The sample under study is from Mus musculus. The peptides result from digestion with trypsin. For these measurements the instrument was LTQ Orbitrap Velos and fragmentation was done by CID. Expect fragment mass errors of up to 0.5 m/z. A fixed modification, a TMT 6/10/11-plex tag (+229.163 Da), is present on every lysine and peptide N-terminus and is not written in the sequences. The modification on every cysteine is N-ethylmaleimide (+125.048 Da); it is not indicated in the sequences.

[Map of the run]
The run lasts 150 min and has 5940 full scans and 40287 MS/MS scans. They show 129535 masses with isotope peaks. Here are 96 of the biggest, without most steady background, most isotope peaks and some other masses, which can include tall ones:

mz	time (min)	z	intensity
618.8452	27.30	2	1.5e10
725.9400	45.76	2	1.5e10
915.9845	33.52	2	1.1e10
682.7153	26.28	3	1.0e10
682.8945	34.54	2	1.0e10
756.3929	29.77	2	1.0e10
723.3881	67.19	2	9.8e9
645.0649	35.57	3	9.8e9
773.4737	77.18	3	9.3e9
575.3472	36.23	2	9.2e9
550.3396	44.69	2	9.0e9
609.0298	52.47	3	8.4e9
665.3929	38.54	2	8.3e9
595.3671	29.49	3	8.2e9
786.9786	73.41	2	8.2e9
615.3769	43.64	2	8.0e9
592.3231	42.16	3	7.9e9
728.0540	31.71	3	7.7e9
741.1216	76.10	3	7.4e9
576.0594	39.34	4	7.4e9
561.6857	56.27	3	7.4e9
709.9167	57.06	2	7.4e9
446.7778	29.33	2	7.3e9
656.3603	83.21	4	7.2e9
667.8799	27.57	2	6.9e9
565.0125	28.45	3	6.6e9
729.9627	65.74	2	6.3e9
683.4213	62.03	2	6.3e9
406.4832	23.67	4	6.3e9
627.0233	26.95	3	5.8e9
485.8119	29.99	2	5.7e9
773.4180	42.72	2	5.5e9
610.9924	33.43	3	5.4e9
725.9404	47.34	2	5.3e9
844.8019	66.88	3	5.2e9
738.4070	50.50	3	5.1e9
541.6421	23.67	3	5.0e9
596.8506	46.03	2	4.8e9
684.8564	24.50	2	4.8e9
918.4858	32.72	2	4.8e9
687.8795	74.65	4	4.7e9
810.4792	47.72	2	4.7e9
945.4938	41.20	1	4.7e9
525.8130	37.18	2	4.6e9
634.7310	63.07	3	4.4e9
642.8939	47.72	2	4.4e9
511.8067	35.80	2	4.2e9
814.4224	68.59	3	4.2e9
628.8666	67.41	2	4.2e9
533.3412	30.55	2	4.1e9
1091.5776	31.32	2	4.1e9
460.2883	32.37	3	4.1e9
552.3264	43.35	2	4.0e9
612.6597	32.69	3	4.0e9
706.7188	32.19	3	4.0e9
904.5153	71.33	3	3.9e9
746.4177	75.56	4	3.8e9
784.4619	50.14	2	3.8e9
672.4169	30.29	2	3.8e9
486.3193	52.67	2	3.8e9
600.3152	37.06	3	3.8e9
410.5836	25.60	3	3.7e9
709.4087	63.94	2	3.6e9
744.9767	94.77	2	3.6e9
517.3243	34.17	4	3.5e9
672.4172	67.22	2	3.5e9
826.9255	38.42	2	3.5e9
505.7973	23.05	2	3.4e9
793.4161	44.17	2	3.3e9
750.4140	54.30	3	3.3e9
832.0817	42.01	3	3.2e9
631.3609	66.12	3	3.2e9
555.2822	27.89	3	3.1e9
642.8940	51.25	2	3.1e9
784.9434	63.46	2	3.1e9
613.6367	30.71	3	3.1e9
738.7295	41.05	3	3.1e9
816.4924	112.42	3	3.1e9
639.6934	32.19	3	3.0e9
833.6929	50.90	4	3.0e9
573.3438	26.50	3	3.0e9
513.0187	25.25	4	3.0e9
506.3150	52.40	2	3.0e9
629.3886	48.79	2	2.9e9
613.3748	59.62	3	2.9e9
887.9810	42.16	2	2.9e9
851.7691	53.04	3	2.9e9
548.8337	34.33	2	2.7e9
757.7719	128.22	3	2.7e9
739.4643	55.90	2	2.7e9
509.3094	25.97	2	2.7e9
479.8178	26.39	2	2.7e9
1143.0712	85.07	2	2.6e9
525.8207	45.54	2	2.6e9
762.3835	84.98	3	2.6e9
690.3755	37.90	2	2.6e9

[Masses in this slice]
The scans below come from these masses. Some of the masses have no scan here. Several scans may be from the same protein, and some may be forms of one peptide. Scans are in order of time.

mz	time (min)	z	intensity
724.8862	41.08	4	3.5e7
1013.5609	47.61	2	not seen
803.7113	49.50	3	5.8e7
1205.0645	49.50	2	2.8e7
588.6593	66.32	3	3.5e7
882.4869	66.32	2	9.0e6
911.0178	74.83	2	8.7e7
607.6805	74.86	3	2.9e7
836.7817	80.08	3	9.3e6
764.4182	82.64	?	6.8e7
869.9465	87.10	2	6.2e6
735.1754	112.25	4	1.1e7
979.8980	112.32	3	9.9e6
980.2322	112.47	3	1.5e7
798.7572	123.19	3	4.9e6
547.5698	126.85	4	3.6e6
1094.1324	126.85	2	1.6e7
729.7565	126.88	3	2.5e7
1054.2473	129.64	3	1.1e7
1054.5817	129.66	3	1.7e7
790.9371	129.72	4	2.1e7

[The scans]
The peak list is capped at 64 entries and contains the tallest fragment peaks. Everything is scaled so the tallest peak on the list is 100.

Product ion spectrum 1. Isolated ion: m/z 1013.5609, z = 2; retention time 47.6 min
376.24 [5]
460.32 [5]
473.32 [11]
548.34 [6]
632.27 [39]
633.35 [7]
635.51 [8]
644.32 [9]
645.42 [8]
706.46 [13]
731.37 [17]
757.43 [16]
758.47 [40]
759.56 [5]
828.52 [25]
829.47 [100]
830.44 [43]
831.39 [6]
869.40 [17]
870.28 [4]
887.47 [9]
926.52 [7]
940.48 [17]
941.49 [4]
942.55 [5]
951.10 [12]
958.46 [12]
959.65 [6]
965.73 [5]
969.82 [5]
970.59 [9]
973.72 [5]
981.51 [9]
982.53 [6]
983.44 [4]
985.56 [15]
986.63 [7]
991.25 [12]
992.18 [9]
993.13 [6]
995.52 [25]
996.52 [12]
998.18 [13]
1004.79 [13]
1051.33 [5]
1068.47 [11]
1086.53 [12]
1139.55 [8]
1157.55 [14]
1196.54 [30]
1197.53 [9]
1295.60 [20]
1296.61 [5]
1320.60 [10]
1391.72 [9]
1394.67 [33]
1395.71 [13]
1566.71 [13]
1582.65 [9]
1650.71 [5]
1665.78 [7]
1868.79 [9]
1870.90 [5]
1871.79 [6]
Matched peaks: 376.24 [y1+], 548.34 [y3+], 635.51 [y4+], 706.46 [y5+], 940.48 [y7+], 1196.54 [y10+], 1295.60 [y11+], 1394.67 [y12+], 1566.71 [y14+], 1665.78 [y15+], 460.32 [b2+], 632.27 [b4+], 731.37 [b5+], 887.47 [b7+], 958.46 [b8+], 1086.53 [b9+], 1157.55 [b10+], 1320.60 [b11+], 1391.72 [b12+], 1650.71 [b15+], 869.40 [y6+ or b7-H2O+], 1068.47 [y8+ or b9-H2O+], 1004.79 [parent-H2O++], 633.35 [b4+ iso1], 941.49 [y7+ iso1], 959.65 [b8+ iso1], 1197.53 [y10+ iso1], 1296.61 [y11+ iso1], 1395.71 [y12+ iso1]
Sequence: MVGDVVGAQAYASTAK
Est. probability: 0.99

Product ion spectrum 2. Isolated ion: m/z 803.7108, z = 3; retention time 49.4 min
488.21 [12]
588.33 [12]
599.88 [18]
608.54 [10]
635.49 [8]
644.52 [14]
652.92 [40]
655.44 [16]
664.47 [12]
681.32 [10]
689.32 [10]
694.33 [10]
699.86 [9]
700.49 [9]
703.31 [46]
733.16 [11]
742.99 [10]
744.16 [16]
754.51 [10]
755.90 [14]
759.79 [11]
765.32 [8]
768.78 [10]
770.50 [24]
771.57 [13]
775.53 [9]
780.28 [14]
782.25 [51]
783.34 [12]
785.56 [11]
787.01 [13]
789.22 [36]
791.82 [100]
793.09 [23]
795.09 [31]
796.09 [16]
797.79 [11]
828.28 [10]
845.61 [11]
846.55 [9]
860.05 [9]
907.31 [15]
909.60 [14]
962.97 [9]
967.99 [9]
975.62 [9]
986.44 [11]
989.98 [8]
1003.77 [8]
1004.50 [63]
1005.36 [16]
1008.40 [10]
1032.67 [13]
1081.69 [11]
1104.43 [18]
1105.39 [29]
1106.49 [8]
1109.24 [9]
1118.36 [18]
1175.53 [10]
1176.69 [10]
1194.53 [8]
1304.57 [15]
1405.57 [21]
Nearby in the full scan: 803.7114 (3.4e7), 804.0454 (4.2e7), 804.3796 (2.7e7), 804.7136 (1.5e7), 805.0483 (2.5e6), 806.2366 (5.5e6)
Matched peaks: 907.31 [y8+], 1004.50 [y9+], 1105.39 [y10+], 791.82 [y14++], 828.28 [b4+], 1104.43 [b6+], 1175.53 [b7+], 1304.57 [b8+], 1405.57 [b9+], 703.31 [b9++], 860.05 [b12++], 967.99 [b14++], 789.22 [y7-NH3+], 782.25 [y14-H2O++], 652.92 [b8++ or y12++], 797.79 [parent-H2O+++], 1005.36 [y9+ iso1], 1106.49 [y10+ iso1]
Sequence: ICEQFEAETPTDSEATQR
Est. probability: 0.90

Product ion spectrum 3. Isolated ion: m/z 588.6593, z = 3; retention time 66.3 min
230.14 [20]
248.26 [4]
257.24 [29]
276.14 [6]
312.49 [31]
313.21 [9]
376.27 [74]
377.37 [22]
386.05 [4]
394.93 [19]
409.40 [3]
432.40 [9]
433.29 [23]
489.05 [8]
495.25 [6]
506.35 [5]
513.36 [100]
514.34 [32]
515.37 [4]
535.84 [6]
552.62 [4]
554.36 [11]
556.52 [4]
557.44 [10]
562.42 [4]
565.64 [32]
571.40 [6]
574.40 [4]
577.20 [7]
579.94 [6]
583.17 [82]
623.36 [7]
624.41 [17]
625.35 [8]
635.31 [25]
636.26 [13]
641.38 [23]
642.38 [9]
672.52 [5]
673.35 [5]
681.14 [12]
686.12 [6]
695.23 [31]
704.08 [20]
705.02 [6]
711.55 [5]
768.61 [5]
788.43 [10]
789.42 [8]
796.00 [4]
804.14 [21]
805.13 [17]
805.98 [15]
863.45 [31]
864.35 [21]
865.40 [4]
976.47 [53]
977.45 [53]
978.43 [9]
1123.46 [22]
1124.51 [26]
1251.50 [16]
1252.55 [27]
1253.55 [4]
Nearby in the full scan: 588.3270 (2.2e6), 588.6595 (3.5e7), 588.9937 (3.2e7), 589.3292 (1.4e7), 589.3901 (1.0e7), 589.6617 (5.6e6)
Matched peaks: 376.27 [y1+], 513.36 [y2+], 257.24 [y2++], 641.38 [y3+], 788.43 [y4+], 394.93 [y4++], 565.64 [y6++], 711.55 [y8++], 506.35 [b2+], 635.31 [b3+], 863.45 [b4+], 432.40 [b4++], 976.47 [b5+], 1123.46 [b6+], 562.42 [b6++], 1251.50 [b7+], 695.23 [b8++], 495.25 [y2-H2O+], 623.36 [y3-H2O+], 624.41 [y3-NH3+], 377.37 [y1+ iso1], 514.34 [y2+ iso1], 625.35 [y3-NH3+ iso1], 636.26 [b3+ iso1], 642.38 [y3+ iso1], 864.35 [b4+ iso1]
Sequence: LYECLFQHK
Est. probability: 0.99

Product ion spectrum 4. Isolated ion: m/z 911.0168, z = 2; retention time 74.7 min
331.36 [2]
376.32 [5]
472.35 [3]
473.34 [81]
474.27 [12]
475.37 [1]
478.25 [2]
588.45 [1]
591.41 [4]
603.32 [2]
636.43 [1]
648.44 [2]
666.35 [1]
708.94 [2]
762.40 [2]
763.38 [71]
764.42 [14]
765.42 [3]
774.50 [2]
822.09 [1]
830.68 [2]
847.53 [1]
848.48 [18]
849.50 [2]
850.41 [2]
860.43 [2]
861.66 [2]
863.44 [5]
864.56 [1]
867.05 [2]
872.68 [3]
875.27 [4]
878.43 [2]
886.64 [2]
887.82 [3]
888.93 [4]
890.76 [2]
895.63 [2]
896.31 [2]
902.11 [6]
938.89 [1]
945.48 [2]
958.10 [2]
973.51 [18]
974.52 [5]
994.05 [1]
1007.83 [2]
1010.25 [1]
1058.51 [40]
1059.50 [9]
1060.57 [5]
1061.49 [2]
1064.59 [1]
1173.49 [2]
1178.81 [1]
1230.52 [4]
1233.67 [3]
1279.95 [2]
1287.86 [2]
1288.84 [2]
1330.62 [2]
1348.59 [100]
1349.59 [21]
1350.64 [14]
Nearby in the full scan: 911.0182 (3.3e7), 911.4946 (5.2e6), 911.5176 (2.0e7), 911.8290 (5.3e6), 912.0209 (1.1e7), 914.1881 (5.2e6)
Matched peaks: 376.32 [y1+], 473.34 [y2+], 848.48 [y5+], 1058.51 [y7+], 1230.52 [y9+], 591.41 [b3+], 648.44 [b4+], 763.38 [b5+], 973.51 [b7+], 1233.67 [b9+], 1348.59 [b10+], 472.35 [y6-H2O++], 902.11 [parent-H2O++], 474.27 [y2+ iso1], 764.42 [b5+ iso1], 849.50 [y5+ iso1], 974.52 [b7+ iso1], 1059.50 [y7+ iso1], 1349.59 [b10+ iso1]
Sequence: TFLGDPIPYDPK
Est. probability: 0.99

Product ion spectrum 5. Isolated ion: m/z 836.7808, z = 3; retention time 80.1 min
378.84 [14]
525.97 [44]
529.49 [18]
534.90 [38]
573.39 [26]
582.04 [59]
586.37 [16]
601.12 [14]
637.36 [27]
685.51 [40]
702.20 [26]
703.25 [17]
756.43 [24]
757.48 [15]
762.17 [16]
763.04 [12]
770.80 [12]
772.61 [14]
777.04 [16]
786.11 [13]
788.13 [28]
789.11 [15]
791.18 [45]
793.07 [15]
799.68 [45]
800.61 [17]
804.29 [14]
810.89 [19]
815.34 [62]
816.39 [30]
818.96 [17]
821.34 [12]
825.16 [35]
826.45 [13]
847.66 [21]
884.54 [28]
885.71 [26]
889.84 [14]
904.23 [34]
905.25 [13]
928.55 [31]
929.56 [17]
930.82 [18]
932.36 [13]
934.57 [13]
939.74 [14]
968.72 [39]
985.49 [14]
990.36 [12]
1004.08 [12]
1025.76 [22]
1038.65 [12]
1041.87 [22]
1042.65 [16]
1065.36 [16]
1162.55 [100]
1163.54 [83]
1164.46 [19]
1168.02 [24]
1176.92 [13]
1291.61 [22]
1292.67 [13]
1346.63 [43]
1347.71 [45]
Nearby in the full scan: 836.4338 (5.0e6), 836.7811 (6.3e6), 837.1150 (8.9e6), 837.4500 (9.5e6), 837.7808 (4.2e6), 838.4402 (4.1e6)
Matched peaks: 702.20 [y5+], 815.34 [y6+], 928.55 [y7+], 1065.36 [y8+], 1162.55 [y9+], 582.04 [y9++], 1291.61 [y10+], 586.37 [b4+], 685.51 [b5+], 756.43 [b6+], 884.54 [b7+], 985.49 [b8+], 1346.63 [b11+], 791.18 [b13++], 847.66 [b14++], 904.23 [b15++], 968.72 [b16++], 1168.02 [b19++], 757.48 [b6+ iso1], 816.39 [y6+ iso1], 929.56 [y7+ iso1], 1163.54 [y9+ iso1], 1292.67 [y10+ iso1], 1347.71 [b11+ iso1]
Sequence: VGVTVAQTTMEPHLLEACVR
Est. probability: 0.99

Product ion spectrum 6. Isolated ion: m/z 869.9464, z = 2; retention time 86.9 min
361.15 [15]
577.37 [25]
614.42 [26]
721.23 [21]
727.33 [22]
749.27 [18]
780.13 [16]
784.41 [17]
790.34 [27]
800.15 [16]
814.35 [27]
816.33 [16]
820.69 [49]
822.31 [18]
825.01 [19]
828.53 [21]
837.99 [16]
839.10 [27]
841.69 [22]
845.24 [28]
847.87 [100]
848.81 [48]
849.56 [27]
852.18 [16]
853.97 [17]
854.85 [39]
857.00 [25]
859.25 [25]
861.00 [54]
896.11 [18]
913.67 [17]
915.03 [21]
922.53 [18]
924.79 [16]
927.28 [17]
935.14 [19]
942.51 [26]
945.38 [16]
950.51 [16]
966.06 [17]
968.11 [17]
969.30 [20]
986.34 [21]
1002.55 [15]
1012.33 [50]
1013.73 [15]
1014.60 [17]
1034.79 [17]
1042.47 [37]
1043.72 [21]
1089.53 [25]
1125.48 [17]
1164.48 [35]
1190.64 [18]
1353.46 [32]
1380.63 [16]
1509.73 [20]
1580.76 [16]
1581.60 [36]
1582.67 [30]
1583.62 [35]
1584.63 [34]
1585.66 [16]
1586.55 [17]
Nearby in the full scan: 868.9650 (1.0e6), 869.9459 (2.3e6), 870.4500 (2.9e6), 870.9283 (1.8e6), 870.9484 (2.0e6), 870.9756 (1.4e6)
Matched peaks: 361.15 [y2+], 1012.33 [y8+], 1125.48 [y9+], 1353.46 [y10+], 614.42 [b3+], 727.33 [b4+], 828.53 [b5+], 942.51 [b6+], 1089.53 [b7+], 1190.64 [b8+], 861.00 [parent-H2O++]
Sequence: GVCITNFTTSWR
Est. probability: 0.99

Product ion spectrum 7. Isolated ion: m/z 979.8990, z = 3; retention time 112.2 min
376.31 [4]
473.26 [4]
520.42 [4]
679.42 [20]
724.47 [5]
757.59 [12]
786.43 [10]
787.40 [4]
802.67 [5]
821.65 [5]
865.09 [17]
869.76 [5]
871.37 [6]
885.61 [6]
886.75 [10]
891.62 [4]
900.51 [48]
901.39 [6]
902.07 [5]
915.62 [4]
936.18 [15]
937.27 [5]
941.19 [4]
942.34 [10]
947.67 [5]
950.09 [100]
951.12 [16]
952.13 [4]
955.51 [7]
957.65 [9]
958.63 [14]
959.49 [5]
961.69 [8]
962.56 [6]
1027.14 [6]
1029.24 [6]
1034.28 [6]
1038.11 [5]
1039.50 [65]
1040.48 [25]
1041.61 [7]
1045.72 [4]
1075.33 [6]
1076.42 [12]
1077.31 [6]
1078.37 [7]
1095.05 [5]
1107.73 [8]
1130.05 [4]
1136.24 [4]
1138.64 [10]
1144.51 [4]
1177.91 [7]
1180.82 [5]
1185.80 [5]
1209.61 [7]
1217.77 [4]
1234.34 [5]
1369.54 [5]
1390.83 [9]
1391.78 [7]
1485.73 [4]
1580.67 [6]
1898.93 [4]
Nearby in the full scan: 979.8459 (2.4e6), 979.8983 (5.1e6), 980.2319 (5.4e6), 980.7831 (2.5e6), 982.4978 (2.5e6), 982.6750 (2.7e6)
Matched peaks: 376.31 [y1+], 724.47 [y5+], 871.37 [y6+], 942.34 [y7+], 1039.50 [y8+], 1138.64 [y9+], 1580.67 [y14+], 1027.14 [y16++], 1076.42 [y17++], 1234.34 [y20++], 786.43 [b6+], 885.61 [b7+], 679.42 [b9++], 757.59 [b11++], 865.09 [b13++], 900.51 [b14++], 1898.93 [b15+], 950.09 [b15++], 1034.28 [b17++], 1107.73 [b18++], 1136.24 [b19++], 891.62 [b14-H2O++], 787.40 [b6+ iso1], 1040.48 [y8+ iso1]
Sequence: GALLSDVKDGVSQAVPAFGFGSK
Est. probability: 0.99

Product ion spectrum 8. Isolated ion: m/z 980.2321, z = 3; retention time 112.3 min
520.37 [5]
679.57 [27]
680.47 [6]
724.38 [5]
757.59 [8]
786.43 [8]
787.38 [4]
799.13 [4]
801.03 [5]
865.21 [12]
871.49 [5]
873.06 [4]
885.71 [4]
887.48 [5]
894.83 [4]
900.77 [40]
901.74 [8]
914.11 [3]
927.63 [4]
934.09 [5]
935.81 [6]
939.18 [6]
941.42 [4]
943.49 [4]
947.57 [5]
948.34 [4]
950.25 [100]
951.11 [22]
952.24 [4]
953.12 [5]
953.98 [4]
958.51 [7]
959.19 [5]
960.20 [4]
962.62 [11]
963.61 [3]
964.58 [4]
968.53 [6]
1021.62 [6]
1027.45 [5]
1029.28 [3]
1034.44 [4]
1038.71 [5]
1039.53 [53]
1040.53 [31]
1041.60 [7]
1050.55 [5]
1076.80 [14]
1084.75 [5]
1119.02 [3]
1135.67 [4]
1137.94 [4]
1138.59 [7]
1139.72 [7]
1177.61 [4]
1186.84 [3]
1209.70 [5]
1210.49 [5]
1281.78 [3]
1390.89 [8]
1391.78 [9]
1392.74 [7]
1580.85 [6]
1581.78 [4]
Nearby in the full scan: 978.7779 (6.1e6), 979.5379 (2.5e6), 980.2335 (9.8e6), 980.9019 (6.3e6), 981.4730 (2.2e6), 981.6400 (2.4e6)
Matched peaks: 724.38 [y5+], 871.49 [y6+], 1039.53 [y8+], 1138.59 [y9+], 1580.85 [y14+], 1076.80 [y17++], 1177.61 [y19++], 786.43 [b6+], 679.57 [b9++], 757.59 [b11++], 801.03 [b12++], 865.21 [b13++], 900.77 [b14++], 950.25 [b15++], 1021.62 [y8-H2O+], 787.38 [b6+ iso1], 1040.53 [y8+ iso1], 1581.78 [y14+ iso1]
Sequence: GALLSDVKDGVSQAVPAFGFGSK via the M+1 peak
Est. probability: 0.99

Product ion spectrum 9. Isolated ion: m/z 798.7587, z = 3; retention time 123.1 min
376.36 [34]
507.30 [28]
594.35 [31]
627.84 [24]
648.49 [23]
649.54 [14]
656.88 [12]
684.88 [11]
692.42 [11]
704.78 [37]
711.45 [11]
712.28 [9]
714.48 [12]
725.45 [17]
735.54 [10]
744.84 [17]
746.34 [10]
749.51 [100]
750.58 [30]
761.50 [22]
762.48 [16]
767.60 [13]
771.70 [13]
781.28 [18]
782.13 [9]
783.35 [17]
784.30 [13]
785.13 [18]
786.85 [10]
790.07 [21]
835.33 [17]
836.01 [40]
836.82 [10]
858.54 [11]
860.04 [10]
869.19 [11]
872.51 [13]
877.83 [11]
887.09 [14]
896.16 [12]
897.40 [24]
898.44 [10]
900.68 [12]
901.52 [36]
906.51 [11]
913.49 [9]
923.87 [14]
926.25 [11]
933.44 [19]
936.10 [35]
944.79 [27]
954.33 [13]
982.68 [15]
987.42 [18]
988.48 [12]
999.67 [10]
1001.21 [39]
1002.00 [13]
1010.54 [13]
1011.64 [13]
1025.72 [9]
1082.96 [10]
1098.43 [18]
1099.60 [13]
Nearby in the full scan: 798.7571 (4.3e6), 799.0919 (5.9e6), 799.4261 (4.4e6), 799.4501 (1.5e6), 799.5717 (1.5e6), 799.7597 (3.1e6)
Matched peaks: 376.36 [y1+], 507.30 [y2+], 594.35 [y3+], 725.45 [y4+], 872.51 [y5+], 987.42 [y6+], 749.51 [y12++], 711.45 [b5+], 897.40 [b7+], 1098.43 [b10+], 704.78 [b13++], 835.33 [b15++], 944.79 [b17++], 1001.21 [b18-H2O++], 898.44 [b7+ iso1], 988.48 [y6+ iso1], 1099.60 [b10+ iso1]
Sequence: VGDPLGESGGPVLDFMSMK
Est. probability: 0.99

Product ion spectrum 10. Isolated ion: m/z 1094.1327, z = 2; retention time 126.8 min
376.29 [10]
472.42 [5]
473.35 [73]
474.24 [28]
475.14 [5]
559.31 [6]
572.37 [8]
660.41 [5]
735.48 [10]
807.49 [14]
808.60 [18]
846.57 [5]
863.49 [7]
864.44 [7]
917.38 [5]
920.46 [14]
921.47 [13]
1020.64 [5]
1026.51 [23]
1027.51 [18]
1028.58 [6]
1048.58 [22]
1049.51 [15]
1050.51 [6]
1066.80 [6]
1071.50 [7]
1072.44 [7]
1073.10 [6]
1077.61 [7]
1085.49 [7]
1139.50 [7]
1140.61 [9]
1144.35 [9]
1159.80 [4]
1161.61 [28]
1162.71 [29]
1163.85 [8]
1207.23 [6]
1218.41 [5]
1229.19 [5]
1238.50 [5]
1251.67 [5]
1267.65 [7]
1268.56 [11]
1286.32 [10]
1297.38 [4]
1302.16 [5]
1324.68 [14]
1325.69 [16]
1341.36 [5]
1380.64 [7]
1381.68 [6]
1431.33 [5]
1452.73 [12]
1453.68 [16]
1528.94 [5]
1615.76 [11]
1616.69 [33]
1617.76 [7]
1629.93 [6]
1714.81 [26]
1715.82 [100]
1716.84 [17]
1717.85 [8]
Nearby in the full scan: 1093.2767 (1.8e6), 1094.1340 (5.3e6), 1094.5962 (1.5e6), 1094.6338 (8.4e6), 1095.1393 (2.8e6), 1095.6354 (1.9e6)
Matched peaks: 376.29 [y1+], 473.35 [y2+], 572.37 [y3+], 735.48 [y4+], 863.49 [y5+], 1026.51 [y6+], 1139.50 [y7+], 1267.65 [y8+], 1380.64 [y9+], 559.31 [b3+], 660.41 [b4+], 807.49 [b5+], 920.46 [b6+], 1048.58 [b7+], 1161.61 [b8+], 1324.68 [b9+], 1452.73 [b10+], 1615.76 [b11+], 1714.81 [b12+], 846.57 [y5-NH3+], 1020.64 [a7+], 474.24 [y2+ iso1], 1027.51 [y6+ iso1], 1049.51 [b7+ iso1], 1381.68 [y9+ iso1]
Sequence: LSETFLQIYQYVPK
Est. probability: 0.99

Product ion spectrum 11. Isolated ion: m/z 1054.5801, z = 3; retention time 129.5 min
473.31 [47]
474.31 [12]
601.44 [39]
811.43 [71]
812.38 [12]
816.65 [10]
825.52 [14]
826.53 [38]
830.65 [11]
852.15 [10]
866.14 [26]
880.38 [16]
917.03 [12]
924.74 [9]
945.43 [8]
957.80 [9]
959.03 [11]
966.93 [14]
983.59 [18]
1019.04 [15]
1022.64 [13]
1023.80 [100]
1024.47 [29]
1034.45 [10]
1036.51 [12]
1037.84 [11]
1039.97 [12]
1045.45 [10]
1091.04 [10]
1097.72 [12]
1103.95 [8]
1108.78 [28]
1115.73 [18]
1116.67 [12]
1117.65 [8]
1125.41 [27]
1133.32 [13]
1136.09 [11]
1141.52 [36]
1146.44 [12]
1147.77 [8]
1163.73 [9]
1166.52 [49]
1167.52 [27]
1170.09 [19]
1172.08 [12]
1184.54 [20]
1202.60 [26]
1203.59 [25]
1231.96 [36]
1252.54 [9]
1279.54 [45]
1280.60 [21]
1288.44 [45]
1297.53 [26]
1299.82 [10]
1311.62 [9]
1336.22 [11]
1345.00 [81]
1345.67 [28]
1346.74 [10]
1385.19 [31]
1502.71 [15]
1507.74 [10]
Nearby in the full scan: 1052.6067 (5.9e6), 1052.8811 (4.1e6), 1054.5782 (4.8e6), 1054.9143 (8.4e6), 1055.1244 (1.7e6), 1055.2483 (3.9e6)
Matched peaks: 473.31 [y2+], 830.65 [y5+], 945.43 [y6+], 1115.73 [y8+], 1141.52 [y18++], 1385.19 [y23++], 880.38 [b6+], 1036.51 [b7+], 917.03 [b14++], 966.93 [b15++], 1023.80 [b16++], 1166.52 [b19++], 1231.96 [b20++], 1288.44 [b21++], 1345.00 [b22++], 1097.72 [y8-H2O+], 474.31 [y2+ iso1], 1116.67 [y8+ iso1]
Sequence: YPGAFDRPELQ(deam)QVTVDGLDMLIPK
Est. probability: 0.40
Next best: YPGAFDRPELQQ(deam)VTVDGLDMLIPK, 0.35; YPGAFDRPELQQVTVDGLDMLIPK via the M+1 peak, 0.15

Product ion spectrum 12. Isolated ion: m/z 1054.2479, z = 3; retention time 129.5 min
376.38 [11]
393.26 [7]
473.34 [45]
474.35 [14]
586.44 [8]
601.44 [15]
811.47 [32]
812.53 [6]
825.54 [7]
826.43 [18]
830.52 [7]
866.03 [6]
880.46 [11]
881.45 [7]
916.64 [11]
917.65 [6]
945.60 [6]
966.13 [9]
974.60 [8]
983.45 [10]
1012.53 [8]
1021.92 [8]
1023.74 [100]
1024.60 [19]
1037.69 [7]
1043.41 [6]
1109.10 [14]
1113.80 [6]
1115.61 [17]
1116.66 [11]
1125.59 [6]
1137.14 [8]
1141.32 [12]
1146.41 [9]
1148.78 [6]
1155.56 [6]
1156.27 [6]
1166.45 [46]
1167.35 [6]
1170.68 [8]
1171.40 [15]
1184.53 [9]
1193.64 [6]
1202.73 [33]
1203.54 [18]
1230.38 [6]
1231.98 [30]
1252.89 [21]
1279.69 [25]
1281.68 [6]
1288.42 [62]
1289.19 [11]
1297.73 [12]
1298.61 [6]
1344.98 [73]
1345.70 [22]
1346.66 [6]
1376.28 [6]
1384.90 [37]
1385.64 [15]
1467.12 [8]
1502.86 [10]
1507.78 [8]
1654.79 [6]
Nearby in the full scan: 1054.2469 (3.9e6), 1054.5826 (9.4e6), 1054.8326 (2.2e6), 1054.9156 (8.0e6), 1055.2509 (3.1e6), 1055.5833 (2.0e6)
Matched peaks: 376.38 [y1+], 473.34 [y2+], 586.44 [y3+], 830.52 [y5+], 945.60 [y6+], 1141.32 [y18++], 1384.90 [y23++], 393.26 [b1+], 880.46 [b6+], 866.03 [b13++], 916.64 [b14++], 966.13 [b15++], 1023.74 [b16++], 1166.45 [b19++], 1231.98 [b20++], 1288.42 [b21++], 1344.98 [b22++], 1115.61 [y8+ or b8-H2O+], 474.35 [y2+ iso1], 881.45 [b6+ iso1]
Sequence: YPGAFDRPELQQVTVDGLDMLIPK
Est. probability: 0.99

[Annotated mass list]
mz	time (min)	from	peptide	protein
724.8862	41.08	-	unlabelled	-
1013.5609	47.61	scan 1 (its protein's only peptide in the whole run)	MVGDVVGAQAYASTAK	Ifitm2 (rests on one peptide)
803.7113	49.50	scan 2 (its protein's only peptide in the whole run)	ICEQFEAETPTDSEATQR	Pex19 (rests on one peptide)
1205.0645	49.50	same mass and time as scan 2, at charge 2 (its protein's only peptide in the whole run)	ICEQFEAETPTDSEATQR	Pex19 (rests on one peptide)
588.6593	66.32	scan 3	LYECLFQHK	Qars1
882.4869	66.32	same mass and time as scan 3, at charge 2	LYECLFQHK	Qars1
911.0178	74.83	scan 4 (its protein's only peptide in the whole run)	TFLGDPIPYDPK	Tmem68 (rests on one peptide)
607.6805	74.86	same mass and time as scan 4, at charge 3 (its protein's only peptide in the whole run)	TFLGDPIPYDPK	Tmem68 (rests on one peptide)
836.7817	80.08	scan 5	VGVTVAQTTMEPHLLEACVR	Qars1
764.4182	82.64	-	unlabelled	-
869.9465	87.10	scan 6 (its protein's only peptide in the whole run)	GVCITNFTTSWR	Ehbp1l1 (rests on one peptide)
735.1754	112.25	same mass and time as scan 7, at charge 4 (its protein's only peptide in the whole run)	GALLSDVKDGVSQAVPAFGFGSK	Nup42 (rests on one peptide)
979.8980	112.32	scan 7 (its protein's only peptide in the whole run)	GALLSDVKDGVSQAVPAFGFGSK	Nup42 (rests on one peptide)
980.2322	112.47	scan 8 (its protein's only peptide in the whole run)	GALLSDVKDGVSQAVPAFGFGSK via the M+1 peak	Nup42 (rests on one peptide)
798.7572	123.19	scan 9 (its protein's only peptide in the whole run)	VGDPLGESGGPVLDFMSMK	Brd9 (rests on one peptide)
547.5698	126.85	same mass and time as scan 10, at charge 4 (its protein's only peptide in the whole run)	LSETFLQIYQYVPK	Dlc1 (rests on one peptide)
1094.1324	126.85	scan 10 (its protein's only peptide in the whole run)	LSETFLQIYQYVPK	Dlc1 (rests on one peptide)
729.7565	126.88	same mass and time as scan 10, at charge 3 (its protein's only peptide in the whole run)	LSETFLQIYQYVPK	Dlc1 (rests on one peptide)
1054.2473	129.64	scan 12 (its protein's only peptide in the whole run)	YPGAFDRPELQQVTVDGLDMLIPK	Fktn (rests on one peptide)
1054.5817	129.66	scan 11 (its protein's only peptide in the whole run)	YPGAFDRPELQ(deam)QVTVDGLDMLIPK (modification uncertain)	Fktn (rests on one peptide)
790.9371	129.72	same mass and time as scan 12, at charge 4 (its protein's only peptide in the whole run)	YPGAFDRPELQQVTVDGLDMLIPK	Fktn (rests on one peptide)

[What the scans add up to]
- Scans 3 and 5: 2 peptides of Glutamine--tRNA ligase (Qars1, Q8BML9). These scans cover residues 539-558 and 691-699 of its 775 residues.